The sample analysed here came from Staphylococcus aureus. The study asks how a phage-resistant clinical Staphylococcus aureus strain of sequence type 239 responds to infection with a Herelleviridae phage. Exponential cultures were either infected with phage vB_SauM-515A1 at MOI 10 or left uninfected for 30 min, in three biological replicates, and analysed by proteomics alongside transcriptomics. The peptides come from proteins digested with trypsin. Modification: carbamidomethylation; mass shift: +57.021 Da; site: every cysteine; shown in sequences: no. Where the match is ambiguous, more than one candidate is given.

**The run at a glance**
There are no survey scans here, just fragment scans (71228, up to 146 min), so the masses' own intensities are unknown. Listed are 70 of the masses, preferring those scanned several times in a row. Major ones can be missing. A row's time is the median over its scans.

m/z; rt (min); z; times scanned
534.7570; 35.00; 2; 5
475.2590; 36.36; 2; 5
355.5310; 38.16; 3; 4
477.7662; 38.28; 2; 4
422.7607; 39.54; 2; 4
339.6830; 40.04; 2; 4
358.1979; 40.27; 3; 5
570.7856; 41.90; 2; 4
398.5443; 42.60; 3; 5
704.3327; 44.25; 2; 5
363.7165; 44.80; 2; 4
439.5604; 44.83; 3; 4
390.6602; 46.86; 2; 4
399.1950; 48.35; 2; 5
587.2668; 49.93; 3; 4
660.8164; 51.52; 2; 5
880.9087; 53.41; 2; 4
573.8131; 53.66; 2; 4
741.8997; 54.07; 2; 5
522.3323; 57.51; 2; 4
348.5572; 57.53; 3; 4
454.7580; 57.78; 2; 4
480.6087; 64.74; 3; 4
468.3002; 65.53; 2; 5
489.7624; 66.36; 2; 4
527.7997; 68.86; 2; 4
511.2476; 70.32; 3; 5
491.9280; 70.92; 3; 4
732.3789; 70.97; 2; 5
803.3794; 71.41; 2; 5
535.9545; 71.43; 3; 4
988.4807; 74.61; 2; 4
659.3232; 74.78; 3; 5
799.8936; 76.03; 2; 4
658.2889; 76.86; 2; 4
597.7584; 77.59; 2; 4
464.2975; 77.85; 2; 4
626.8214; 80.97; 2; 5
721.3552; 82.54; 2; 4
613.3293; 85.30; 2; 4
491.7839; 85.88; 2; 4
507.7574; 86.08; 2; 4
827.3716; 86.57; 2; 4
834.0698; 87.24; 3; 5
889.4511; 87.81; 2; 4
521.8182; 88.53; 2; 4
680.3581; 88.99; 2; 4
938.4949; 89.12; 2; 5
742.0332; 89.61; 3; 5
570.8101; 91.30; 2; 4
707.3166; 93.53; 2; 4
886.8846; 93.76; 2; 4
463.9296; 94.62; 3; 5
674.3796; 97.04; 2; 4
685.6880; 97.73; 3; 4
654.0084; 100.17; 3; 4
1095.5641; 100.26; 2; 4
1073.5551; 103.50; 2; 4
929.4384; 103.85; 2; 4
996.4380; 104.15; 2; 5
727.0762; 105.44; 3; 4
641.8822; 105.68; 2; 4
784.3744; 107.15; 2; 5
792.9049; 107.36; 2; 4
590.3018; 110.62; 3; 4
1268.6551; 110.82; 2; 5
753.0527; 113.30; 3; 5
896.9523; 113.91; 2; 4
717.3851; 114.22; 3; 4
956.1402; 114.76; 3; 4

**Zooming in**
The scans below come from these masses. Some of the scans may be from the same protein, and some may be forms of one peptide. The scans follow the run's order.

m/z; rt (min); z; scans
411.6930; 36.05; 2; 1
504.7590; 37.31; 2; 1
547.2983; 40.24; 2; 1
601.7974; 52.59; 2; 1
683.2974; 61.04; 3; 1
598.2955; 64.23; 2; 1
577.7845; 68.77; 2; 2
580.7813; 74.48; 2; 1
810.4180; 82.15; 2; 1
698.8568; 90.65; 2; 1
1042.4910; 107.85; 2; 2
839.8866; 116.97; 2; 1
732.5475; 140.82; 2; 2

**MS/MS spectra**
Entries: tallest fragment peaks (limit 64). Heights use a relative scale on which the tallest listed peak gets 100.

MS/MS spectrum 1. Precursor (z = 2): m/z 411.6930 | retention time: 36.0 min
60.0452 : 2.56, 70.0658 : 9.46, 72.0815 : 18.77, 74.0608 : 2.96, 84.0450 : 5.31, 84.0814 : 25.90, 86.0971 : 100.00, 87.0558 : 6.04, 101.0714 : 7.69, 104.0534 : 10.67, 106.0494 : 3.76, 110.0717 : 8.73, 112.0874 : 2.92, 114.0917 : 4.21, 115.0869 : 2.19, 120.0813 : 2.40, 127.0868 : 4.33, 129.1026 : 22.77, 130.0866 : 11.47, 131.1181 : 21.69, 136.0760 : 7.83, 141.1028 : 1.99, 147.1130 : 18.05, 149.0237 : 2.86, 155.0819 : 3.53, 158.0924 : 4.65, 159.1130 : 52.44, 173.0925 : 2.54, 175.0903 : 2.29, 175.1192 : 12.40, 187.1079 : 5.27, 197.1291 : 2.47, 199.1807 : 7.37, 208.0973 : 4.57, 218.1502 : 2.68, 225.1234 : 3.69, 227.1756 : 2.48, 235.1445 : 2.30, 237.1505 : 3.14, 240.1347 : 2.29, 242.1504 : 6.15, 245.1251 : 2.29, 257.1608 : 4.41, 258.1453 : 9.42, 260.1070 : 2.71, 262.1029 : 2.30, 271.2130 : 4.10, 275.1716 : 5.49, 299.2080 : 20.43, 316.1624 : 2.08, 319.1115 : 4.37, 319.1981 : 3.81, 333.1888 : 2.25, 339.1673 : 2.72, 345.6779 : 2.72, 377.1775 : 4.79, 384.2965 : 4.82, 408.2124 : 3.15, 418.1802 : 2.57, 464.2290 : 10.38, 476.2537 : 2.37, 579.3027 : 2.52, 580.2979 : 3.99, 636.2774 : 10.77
Best hit: SVGDMASR
Assignment confidence: 55%
From: Histidine--tRNA ligase (hisS, P60911), if the peptide is right
Fragment annotation: 60.05 [a1], 72.08 [V immonium], 104.05 [M immonium], 112.09 [R-NH3 immonium], 158.09 [y1-NH3], 159.11 [a2], 175.12 [y1], 187.11 [b2], 245.13 [y2-NH3], 316.16 [y3-NH3], 333.19 [y3], 464.23 [y4], 636.28 [y6]

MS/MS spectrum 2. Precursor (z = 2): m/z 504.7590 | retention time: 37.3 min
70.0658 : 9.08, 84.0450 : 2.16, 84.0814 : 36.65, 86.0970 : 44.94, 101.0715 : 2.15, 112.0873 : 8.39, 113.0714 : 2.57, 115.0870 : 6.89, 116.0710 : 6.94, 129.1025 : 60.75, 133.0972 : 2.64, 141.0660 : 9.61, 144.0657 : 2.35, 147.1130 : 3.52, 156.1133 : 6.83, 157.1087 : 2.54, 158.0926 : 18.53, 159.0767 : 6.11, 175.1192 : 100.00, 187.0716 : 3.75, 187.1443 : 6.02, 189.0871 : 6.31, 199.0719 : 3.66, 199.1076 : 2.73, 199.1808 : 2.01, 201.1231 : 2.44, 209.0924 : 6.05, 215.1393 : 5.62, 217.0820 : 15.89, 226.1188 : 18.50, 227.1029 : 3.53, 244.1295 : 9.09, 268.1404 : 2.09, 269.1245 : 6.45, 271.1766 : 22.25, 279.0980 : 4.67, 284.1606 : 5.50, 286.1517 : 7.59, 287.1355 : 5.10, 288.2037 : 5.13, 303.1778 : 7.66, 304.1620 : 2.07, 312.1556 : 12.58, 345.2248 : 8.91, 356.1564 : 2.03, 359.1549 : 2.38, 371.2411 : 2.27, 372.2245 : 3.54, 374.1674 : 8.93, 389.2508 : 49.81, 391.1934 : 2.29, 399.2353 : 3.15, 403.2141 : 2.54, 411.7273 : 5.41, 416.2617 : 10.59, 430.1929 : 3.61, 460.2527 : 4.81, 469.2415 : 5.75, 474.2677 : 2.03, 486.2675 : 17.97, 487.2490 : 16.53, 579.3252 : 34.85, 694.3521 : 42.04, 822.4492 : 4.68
Best hit: ADKDYLQR
Assignment confidence: 99%
From: Histidine--tRNA ligase (hisS, P60911)
Fragment annotation: 84.05 [Q-NH3 immonium], 84.08 [K-NH3 immonium], 86.10 [L/I immonium], 101.07 [Q immonium], 112.09 [R-NH3 immonium], 157.11 [y1-H2O], 158.09 [y1-NH3], 159.08 [a2], 175.12 [y1], 187.07 [b2], 244.13 [int DK], 279.10 [int DY], 286.15 [y2-NH3], 303.18 [y2], 359.15 [int DKD], 399.24 [y3-NH3], 403.21 [y6-NH3²⁺], 411.73 [y6²⁺], 416.26 [y3], 430.19 [b4], 469.24 [y7²⁺], 579.33 [y4], 694.35 [y5], 822.45 [y6]

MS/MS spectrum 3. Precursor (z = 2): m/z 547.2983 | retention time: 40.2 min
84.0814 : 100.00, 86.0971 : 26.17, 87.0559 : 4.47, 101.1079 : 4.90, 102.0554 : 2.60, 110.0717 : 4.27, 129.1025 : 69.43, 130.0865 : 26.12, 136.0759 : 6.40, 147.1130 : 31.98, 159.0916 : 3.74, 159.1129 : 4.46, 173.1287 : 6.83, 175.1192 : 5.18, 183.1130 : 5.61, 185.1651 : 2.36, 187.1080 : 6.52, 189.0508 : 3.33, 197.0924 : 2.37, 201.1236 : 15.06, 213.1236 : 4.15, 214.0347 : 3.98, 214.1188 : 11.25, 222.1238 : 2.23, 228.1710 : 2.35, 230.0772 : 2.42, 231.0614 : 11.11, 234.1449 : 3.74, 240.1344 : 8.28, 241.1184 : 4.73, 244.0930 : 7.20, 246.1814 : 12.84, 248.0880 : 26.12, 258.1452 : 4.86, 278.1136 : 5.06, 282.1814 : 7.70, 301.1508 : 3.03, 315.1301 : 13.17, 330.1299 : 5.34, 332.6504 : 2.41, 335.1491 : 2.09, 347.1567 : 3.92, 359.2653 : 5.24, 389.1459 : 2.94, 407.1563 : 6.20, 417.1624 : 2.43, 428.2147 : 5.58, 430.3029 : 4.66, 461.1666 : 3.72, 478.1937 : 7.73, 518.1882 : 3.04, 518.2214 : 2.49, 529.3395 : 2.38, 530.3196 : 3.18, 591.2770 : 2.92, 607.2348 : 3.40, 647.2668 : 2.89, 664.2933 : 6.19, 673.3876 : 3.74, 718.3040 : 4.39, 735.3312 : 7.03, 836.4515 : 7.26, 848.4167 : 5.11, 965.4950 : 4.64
Best hit: KEYNEALVK
Assignment confidence: 99%
From: Histidine--tRNA ligase (hisS, P60911)
Fragment annotation: 84.08 [K-NH3 immonium], 86.10 [L/I immonium], 87.06 [N immonium], 101.11 [a1], 102.06 [E immonium], 129.10 [y1-H2O], 130.09 [y1-NH3], 136.08 [Y immonium], 147.11 [y1], 228.17 [y2-H2O], 240.13 [b2-H2O], 241.12 [b2-NH3], 246.18 [y2], 258.15 [b2], 315.13 [int NEA], 332.65 [b5²⁺], 359.27 [y3], 389.15 [int EYN-H2O], 407.16 [int EYN], 428.21 [int NEAL], 430.30 [y4], 478.19 [int YNEA], 518.22 [b4-NH3], 647.27 [b5-NH3], 664.29 [b5], 673.39 [y6], 718.30 [b6-NH3], 735.33 [b6], 836.45 [y7], 848.42 [b7], 965.50 [y8]

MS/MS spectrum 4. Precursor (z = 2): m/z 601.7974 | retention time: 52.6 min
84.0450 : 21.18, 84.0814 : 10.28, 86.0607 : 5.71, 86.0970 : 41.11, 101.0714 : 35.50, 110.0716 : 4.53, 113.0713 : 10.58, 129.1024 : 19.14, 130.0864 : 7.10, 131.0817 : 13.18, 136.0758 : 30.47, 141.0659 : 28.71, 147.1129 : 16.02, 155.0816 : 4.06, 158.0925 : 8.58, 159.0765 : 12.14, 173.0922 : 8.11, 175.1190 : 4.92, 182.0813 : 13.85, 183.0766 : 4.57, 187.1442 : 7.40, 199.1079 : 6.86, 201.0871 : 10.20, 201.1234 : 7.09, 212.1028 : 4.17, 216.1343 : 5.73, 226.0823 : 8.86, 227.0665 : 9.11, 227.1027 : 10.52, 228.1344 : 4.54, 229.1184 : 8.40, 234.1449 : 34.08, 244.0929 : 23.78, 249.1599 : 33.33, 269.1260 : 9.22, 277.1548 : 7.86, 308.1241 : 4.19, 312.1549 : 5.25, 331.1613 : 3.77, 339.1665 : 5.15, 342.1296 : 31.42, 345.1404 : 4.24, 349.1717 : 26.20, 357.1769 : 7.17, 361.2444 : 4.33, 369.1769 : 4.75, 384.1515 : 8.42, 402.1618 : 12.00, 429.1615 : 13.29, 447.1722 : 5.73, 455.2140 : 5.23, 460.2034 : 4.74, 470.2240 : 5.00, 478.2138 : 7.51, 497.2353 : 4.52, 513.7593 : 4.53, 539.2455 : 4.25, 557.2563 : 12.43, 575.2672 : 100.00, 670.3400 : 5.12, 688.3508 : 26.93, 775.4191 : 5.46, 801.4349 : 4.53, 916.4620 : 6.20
Best hit: GTQDILPEDSK
Assignment confidence: 99%
From: Histidine--tRNA ligase (hisS, P60911)
Fragment annotation: 84.05 [E-H2O immonium], 84.08 [K-NH3 immonium], 86.10 [L/I immonium], 101.07 [Q immonium], 129.10 [y1-H2O], 130.09 [y1-NH3], 131.08 [a2], 141.07 [b2-H2O], 147.11 [y1], 159.08 [b2], 199.11 [int PE-CO], 201.12 [int DI-CO], 216.13 [y2-H2O], 227.10 [int PE], 229.12 [int DI], 234.14 [y2], 244.09 [int QD], 269.13 [b3-H2O], 331.16 [y3-H2O], 342.13 [int PED], 345.14 [int TQD], 349.17 [y3], 357.18 [int QDI], 384.15 [b4-H2O], 402.16 [b4], 429.16 [int PEDS], 455.21 [int LPED], 460.20 [y4-H2O], 478.21 [y4], 497.24 [b5-H2O], 513.76 [y9-H2O²⁺], 557.26 [y5-H2O], 575.27 [y5], 670.34 [y6-H2O], 688.35 [y6], 801.43 [y7], 916.46 [y8]

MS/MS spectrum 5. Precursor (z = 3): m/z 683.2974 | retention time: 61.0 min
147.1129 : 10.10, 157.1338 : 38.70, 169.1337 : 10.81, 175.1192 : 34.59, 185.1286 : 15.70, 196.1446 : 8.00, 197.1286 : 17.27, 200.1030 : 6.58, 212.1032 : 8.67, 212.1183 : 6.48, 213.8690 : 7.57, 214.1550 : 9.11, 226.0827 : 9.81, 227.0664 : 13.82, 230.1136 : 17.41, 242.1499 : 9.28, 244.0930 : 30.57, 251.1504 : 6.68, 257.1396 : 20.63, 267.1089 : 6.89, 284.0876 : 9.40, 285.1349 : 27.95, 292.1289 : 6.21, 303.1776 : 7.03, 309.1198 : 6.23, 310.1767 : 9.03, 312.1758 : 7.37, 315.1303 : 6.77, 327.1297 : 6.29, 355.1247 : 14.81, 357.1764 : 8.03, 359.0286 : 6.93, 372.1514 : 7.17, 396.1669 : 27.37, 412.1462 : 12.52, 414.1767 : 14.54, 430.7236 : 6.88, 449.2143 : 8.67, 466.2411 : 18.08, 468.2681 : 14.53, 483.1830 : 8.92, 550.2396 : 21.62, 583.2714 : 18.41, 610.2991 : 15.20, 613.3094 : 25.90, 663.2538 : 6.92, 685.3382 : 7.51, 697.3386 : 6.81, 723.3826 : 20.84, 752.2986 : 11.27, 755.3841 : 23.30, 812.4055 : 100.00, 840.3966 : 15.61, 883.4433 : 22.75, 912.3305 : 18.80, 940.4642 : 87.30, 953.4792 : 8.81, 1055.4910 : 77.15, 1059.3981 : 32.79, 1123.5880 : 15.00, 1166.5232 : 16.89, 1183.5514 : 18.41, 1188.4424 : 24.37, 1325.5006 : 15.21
Best hit: HFEPVIHEFCSDCQSR
Assignment confidence: 99%
From: Histidine--tRNA ligase (hisS, P60911)
Fragment annotation: 175.12 [y1], 257.14 [a2], 267.11 [y4-NH3²⁺], 285.13 [b2], 396.17 [b3-H2O], 414.18 [b3], 430.72 [b7²⁺], 550.24 [y4], 610.30 [b5], 663.25 [y10²⁺], 723.38 [b6], 752.30 [y6], 912.33 [y7], 1059.40 [y8], 1188.44 [y9], 1325.50 [y10]

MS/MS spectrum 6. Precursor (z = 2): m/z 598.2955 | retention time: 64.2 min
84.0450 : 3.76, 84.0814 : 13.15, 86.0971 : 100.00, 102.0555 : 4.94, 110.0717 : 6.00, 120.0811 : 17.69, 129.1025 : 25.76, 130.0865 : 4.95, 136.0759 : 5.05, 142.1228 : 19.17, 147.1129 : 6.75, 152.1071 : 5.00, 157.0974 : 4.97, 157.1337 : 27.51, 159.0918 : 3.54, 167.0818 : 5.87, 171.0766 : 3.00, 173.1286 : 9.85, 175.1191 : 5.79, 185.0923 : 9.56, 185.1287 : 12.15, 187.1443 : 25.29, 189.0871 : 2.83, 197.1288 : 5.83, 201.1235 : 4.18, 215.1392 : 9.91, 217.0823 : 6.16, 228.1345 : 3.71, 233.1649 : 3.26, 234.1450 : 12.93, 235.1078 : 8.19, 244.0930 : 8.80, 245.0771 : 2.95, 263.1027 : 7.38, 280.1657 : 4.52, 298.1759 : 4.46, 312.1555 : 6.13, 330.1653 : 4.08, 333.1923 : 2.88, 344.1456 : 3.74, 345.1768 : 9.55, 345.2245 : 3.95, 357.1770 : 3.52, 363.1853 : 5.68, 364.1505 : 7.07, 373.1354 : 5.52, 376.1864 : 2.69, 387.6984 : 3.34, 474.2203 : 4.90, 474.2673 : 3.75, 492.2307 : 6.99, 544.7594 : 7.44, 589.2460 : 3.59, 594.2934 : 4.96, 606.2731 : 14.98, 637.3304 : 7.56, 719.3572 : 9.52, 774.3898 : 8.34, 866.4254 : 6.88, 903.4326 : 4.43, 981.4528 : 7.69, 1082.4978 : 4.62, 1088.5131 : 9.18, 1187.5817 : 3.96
Best hit: ITDFLNEESK
Assignment confidence: 99%
From: Histidine--tRNA ligase (hisS, P60911)
Fragment annotation: 84.05 [E-H2O immonium], 84.08 [K-NH3 immonium], 86.10 [L/I immonium], 102.06 [E immonium], 120.08 [F immonium], 129.10 [y1-H2O], 130.09 [y1-NH3], 147.11 [y1], 187.14 [a2], 189.09 [int TD-CO], 197.13 [b2-H2O], 215.14 [b2], 217.08 [int TD], 228.13 [int LN], 234.15 [y2], 235.11 [int DF-CO], 244.09 [int NE], 263.10 [int DF], 312.16 [b3-H2O], 330.17 [b3], 345.18 [y3-H2O], 357.18 [int LNE], 363.19 [y3], 364.15 [int TDF], 373.14 [int NEE], 376.19 [int DFL], 474.22 [y4-H2O], 492.23 [y4], 589.25 [y5-NH3], 606.27 [y5], 719.36 [y6], 866.43 [y7], 981.45 [y8], 1082.50 [y9]

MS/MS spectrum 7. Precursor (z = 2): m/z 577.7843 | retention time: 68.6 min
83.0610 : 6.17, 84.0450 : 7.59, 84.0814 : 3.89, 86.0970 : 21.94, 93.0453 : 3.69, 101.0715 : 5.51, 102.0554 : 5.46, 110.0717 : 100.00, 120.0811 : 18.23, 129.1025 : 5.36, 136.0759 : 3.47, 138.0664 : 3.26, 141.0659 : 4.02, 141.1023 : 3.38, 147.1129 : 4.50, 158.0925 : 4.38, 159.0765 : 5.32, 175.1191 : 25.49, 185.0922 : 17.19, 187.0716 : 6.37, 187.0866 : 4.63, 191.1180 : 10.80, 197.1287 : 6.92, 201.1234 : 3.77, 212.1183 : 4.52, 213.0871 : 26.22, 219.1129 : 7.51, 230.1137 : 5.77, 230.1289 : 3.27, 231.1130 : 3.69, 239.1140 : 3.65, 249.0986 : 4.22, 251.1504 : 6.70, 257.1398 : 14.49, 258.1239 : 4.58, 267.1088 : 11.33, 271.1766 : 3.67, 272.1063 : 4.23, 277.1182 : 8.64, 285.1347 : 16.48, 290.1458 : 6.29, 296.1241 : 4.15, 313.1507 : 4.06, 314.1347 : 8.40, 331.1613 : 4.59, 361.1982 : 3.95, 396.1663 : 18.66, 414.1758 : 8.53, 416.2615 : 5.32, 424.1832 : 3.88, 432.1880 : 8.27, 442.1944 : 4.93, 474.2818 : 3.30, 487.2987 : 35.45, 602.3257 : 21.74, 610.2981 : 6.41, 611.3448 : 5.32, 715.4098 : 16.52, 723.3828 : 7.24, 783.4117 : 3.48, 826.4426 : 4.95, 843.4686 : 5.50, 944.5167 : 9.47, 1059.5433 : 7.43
Compared with scan 5, this peptide measures about 893.32 Da lighter. Shared peaks include that scan's b2, b3, b5 and b6. Moved by the same mass: that scan's y10 to 432.19 (y3 here).
Best hit: HFEPVIHEF
Assignment confidence: 95%
From: Histidine--tRNA ligase (hisS, P60911)
Fragment annotation: 84.05 [E-H2O immonium], 86.10 [L/I immonium], 102.06 [E immonium], 110.07 [H immonium], 120.08 [F immonium], 257.14 [a2], 277.12 [y2-H2O], 285.13 [b2], 396.17 [b3-H2O], 414.18 [b3], 432.19 [y3], 610.30 [b5], 723.38 [b6]

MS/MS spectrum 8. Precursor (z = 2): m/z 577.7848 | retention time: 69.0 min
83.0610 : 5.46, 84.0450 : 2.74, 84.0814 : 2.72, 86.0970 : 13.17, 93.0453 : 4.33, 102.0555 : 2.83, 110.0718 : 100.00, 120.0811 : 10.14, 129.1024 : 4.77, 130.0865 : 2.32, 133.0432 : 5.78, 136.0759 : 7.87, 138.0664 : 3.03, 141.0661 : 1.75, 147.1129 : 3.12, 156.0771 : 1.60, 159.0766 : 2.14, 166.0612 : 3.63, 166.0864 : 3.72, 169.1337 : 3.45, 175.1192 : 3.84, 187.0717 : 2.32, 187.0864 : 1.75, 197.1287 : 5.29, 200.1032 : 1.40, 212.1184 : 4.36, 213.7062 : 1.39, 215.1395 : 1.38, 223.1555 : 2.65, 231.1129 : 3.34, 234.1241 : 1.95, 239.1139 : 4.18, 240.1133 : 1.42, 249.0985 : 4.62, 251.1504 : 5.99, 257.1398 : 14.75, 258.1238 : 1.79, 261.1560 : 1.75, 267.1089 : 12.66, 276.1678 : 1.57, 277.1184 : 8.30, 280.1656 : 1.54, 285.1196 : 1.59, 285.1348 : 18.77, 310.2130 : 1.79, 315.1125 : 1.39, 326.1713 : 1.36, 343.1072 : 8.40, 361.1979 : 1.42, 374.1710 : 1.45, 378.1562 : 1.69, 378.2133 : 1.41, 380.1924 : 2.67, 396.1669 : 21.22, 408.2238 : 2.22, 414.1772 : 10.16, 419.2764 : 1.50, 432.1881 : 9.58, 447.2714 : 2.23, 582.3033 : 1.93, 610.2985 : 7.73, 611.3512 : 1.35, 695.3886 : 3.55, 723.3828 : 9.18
Same precursor as scan 7 and at about the same time. Recurring here: scan 7's b2, b3, b5, b6 and y3.
Best hit: HFEPVIHEF
Assignment confidence: 90%
From: Histidine--tRNA ligase (hisS, P60911)
Fragment annotation: 84.05 [E-H2O immonium], 86.10 [L/I immonium], 102.06 [E immonium], 110.07 [H immonium], 120.08 [F immonium], 166.09 [y1], 169.13 [int PV-CO], 197.13 [int PV], 223.16 [int IH-CO], 239.11 [int HE-CO], 249.10 [int HE-H2O], 251.15 [int IH], 257.14 [a2], 267.11 [int HE], 277.12 [y2-H2O], 285.13 [b2], 310.21 [int PVI], 326.17 [int EPV], 374.17 [int FEP], 380.19 [int IHE], 396.17 [b3-H2O], 414.18 [b3], 432.19 [y3], 447.27 [int PVIH], 582.30 [a5], 610.30 [b5], 695.39 [a6], 723.38 [b6]

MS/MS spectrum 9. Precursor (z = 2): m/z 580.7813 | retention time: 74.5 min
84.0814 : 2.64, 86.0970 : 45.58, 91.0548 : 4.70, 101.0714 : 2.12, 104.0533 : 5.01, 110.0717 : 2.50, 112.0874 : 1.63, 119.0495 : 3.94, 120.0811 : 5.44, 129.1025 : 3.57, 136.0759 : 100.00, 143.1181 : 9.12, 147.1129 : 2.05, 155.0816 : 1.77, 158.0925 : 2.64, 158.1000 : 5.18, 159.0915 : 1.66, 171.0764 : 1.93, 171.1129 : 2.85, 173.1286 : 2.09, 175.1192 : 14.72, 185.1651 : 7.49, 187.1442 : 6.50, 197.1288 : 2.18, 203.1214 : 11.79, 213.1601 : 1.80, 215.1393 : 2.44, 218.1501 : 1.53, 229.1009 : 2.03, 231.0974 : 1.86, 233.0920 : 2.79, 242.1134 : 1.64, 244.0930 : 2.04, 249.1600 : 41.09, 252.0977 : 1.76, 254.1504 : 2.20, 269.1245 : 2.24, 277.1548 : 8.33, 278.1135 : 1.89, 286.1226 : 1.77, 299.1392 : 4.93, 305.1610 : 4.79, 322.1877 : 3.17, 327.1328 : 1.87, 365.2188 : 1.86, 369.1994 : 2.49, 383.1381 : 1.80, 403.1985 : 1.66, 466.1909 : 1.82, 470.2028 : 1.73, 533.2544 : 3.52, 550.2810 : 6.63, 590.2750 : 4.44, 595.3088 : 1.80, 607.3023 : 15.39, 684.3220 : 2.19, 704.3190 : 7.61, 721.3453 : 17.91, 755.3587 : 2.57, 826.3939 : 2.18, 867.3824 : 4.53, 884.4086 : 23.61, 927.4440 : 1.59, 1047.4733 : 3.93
Best hit: LYYNGPMFR
Assignment confidence: 99%
From: Histidine--tRNA ligase (hisS, P60911)
Fragment annotation: 86.10 [L/I immonium], 104.05 [M immonium], 112.09 [R-NH3 immonium], 120.08 [F immonium], 136.08 [Y immonium], 155.08 [int GP], 158.09 [y1-NH3], 175.12 [y1], 229.10 [int PM], 249.16 [a2], 269.12 [int NGP], 277.15 [b2], 278.11 [int YN], 286.12 [int GPM], 299.14 [int YY-CO], 305.16 [y2-NH3], 322.19 [y2], 327.13 [int YY], 533.25 [y4-NH3], 550.28 [y4], 590.28 [y5-NH3], 607.30 [y5], 704.32 [y6-NH3], 721.35 [y6], 867.38 [y7-NH3], 884.41 [y7], 1047.47 [y8]
Looks chimeric with: GITITSAATTAAWEGHR (3+), giving 171.11 [b2], 369.20 [y3], 684.32 [y5], 755.36 [y6], 826.39 [y7], 927.44 [y8]

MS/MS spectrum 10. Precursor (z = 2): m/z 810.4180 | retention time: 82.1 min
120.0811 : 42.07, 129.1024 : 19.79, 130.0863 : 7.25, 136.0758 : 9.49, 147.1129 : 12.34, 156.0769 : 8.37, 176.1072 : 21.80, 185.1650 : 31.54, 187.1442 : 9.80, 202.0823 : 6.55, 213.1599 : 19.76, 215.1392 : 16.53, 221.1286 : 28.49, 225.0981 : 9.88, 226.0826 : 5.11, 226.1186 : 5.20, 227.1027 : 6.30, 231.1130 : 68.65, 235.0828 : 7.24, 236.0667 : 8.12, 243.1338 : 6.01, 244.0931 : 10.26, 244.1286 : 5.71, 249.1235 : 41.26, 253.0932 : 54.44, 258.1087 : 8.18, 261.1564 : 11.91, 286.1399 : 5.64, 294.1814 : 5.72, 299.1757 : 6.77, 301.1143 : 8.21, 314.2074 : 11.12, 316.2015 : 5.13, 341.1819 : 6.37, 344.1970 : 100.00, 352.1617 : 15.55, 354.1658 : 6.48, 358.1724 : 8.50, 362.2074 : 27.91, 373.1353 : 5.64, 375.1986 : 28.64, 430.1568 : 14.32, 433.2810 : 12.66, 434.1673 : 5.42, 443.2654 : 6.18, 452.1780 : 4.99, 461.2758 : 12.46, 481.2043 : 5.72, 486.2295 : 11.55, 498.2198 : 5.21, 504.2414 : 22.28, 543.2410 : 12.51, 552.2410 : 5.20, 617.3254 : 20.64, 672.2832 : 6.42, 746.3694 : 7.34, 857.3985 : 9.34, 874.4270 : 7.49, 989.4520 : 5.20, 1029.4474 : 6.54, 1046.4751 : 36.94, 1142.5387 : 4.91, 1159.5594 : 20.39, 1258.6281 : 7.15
Best hit: FTIVIGDQELENNK
Assignment confidence: 99%
From: Histidine--tRNA ligase (hisS, P60911)
Fragment annotation: 120.08 [F immonium], 129.10 [y1-H2O], 130.09 [y1-NH3], 147.11 [y1], 185.17 [int IV-CO], 187.14 [int TI-CO], 213.16 [int IV], 215.14 [int TI], 221.13 [a2], 231.11 [b2-H2O], 243.13 [int EL], 244.09 [int DQ], 244.13 [y2-NH3], 249.12 [b2], 258.11 [int QE], 261.16 [y2], 286.14 [int IGD], 301.11 [int GDQ], 314.21 [int TIV], 344.20 [b3-H2O], 358.17 [y3-NH3], 362.21 [b3], 373.14 [int DQE], 375.20 [y3], 430.16 [int GDQE], 433.28 [a4], 443.27 [b4-H2O], 461.28 [b4], 486.23 [y4-H2O], 504.24 [y4], 617.33 [y5], 746.37 [y6], 857.40 [y7-NH3], 874.43 [y7], 989.45 [y8], 1029.45 [y9-NH3], 1046.48 [y9], 1142.54 [y10-NH3], 1159.56 [y10], 1258.63 [y11]

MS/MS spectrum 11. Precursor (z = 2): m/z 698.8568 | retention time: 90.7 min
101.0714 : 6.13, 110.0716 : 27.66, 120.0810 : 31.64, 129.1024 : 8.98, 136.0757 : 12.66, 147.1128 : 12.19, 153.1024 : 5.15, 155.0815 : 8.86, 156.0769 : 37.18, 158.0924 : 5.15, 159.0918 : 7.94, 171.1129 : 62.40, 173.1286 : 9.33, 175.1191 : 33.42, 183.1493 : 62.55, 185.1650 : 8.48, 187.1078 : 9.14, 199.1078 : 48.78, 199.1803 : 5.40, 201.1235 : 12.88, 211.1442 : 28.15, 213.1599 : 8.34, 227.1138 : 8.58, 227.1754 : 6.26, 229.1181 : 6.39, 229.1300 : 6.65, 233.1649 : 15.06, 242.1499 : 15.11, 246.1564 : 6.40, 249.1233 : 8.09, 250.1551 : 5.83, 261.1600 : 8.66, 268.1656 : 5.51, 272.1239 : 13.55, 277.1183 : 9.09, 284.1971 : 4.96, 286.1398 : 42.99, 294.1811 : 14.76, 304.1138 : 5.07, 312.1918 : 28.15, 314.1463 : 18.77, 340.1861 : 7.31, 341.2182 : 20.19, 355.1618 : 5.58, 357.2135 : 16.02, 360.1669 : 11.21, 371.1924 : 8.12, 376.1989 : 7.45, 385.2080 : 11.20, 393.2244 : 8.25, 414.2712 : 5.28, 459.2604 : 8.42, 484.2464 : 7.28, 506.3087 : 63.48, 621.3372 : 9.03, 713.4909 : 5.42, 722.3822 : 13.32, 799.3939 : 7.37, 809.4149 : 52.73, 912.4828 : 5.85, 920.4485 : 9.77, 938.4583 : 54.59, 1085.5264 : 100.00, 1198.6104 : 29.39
Best hit: TPIFESTDLFAR
Assignment confidence: 99%
From: Histidine--tRNA ligase (hisS, P60911)
Fragment annotation: 120.08 [F immonium], 158.09 [y1-NH3], 171.11 [a2], 175.12 [y1], 183.15 [int PI-CO], 199.11 [b2], 201.12 [int DL-CO], 211.14 [int PI], 229.12 [int DL], 229.13 [y2-NH3], 233.16 [int IF-CO], 246.16 [y2], 249.12 [int FE-CO], 261.16 [int IF], 277.12 [int FE], 284.20 [a3], 294.18 [b3-H2O], 304.11 [int STD], 312.19 [b3], 376.20 [y3-NH3], 393.22 [y3], 459.26 [b4], 506.31 [y4], 621.34 [y5], 722.38 [y6], 809.41 [y7], 920.45 [y8-H2O], 938.46 [y8], 1085.53 [y9], 1198.61 [y10]

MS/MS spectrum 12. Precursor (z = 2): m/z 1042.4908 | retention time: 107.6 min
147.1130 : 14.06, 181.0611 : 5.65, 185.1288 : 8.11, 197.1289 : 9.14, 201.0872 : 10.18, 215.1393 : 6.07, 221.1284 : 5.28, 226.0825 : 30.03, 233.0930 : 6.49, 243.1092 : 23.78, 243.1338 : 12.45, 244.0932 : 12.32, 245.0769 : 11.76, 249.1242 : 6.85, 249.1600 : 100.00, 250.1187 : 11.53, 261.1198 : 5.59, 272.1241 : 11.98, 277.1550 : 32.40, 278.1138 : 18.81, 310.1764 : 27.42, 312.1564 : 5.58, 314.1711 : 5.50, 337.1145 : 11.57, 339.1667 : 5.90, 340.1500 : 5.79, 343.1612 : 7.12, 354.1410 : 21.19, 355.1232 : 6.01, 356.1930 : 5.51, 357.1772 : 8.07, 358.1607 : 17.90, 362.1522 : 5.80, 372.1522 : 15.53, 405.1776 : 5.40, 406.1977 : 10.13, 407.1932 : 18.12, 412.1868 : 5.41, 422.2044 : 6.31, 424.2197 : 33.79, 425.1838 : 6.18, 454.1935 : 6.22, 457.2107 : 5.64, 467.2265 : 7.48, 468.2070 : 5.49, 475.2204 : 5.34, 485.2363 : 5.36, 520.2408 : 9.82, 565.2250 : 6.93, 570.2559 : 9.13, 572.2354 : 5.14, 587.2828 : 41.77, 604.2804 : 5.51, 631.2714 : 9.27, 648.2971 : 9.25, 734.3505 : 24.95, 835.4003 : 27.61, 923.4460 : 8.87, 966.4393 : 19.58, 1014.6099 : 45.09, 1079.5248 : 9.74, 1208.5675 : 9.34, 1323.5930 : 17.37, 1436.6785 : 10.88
Best hit: YIENQLDELMTFYNYK
Assignment confidence: 99%
From: Histidine--tRNA ligase (hisS, P60911)
Fragment annotation: 147.11 [y1], 215.14 [int IE-CO], 221.13 [int TF-CO], 226.08 [int EN-H2O], 243.11 [int NQ], 243.13 [int IE], 244.09 [int EN], 245.08 [int DE], 249.12 [int TF], 249.16 [a2], 250.12 [int YN-CO], 277.16 [b2], 278.11 [int YN], 310.18 [y2], 339.17 [int IEN-H2O], 340.15 [int LDE-H2O], 354.14 [int ENQ-H2O], 356.19 [int NQL], 357.18 [int IEN], 358.16 [int LDE], 372.15 [int ENQ], 406.20 [b3], 407.19 [y3-NH3], 412.19 [int TFY], 424.22 [y3], 425.18 [int FYN], 475.22 [int ELMT], 485.24 [int IENQ], 520.24 [b4], 570.26 [y4-NH3], 587.28 [y4], 631.27 [b5-NH3], 648.30 [b5], 734.35 [y5], 835.40 [y6], 966.44 [y7], 1079.52 [y8], 1208.57 [y9], 1323.59 [y10], 1436.68 [y11]

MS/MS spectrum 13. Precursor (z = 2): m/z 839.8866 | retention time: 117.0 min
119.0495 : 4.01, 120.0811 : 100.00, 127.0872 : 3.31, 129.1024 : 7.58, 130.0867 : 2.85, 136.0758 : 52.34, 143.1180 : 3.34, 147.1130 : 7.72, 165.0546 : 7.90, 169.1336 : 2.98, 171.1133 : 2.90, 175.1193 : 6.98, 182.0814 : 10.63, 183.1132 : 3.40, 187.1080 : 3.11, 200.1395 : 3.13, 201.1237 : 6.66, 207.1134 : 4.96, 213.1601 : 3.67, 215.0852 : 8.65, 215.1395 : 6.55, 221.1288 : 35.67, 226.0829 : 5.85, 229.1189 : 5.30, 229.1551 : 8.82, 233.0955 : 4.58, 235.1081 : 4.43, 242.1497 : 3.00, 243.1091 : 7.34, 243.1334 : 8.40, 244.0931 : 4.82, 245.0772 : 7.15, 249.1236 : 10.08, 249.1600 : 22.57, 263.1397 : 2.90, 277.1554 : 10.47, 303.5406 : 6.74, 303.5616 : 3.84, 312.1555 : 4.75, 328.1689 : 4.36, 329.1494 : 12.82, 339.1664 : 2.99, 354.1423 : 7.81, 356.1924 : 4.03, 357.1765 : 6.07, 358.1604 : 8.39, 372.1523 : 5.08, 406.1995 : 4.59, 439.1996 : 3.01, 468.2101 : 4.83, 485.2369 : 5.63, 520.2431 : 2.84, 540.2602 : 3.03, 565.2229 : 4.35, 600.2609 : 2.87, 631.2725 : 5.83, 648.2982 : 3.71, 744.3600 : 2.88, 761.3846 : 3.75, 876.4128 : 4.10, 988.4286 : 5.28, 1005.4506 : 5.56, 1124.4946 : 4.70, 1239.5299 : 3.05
Relative to scan 12, the neutral mass is about 405.21 Da lighter. Recurring here: scan 12's b2, b3, b4 and b5. Shifted by that mass: scan 12's y5 to 329.15 (y2 here).
Best hit: YIENQLDELMTFY
Assignment confidence: 99%
From: Histidine--tRNA ligase (hisS, P60911)
Fragment annotation: 120.08 [F immonium], 136.08 [Y immonium], 182.08 [y1], 201.12 [int LD-CO], 215.09 [int MT-H2O], 215.14 [int IE-CO], 221.13 [int TF-CO], 226.08 [int EN-H2O], 229.12 [int LD], 233.10 [int MT], 242.15 [int QL], 243.11 [int NQ], 243.13 [int IE], 244.09 [int EN], 245.08 [int DE], 249.12 [int TF], 249.16 [a2], 277.16 [b2], 329.15 [y2], 339.17 [int IEN-H2O], 354.14 [int ENQ-H2O], 356.19 [int NQL], 357.18 [int IEN], 358.16 [int LDE], 372.15 [int ENQ], 406.20 [b3], 485.24 [int IENQ], 520.24 [b4], 631.27 [b5-NH3], 648.30 [b5], 744.36 [b6-NH3], 761.38 [b6], 876.41 [b7], 988.43 [b8-NH3], 1005.45 [b8]

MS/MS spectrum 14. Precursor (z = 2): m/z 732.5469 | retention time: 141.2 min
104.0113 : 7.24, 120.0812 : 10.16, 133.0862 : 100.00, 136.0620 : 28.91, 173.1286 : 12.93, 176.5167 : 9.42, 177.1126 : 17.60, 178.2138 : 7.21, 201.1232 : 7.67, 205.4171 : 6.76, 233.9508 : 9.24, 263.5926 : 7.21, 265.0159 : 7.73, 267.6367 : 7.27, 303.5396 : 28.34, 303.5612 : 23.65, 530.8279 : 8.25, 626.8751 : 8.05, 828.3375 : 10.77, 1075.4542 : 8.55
Best hit: not identified

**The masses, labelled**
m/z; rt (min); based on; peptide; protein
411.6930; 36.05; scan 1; SVGDMASR (uncertain); hisS, if the peptide is right
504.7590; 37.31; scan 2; ADKDYLQR; hisS
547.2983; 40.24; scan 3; KEYNEALVK; hisS
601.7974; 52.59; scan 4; GTQDILPEDSK; hisS
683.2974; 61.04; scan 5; HFEPVIHEFCSDCQSR; hisS
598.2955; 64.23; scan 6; ITDFLNEESK; hisS
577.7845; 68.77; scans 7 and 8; HFEPVIHEF; hisS
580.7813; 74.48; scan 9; LYYNGPMFR; hisS
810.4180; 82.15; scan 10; FTIVIGDQELENNK; hisS
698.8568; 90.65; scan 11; TPIFESTDLFAR; hisS
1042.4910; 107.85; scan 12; YIENQLDELMTFYNYK; hisS
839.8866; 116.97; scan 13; YIENQLDELMTFY; hisS
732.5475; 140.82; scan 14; unlabelled; -

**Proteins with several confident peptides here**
- Scans 2, 3, 4, 5, 6, 7, 8, 9, 10, 11, 12 and 13: 11 peptides of Histidine--tRNA ligase (hisS, P60911). These scans cover residues 7-17, 21-36, 40-51, 104-112, 173-197, 223-232, 359-366 and 382-395 of its 420 residues. Scan 1 may belong here too.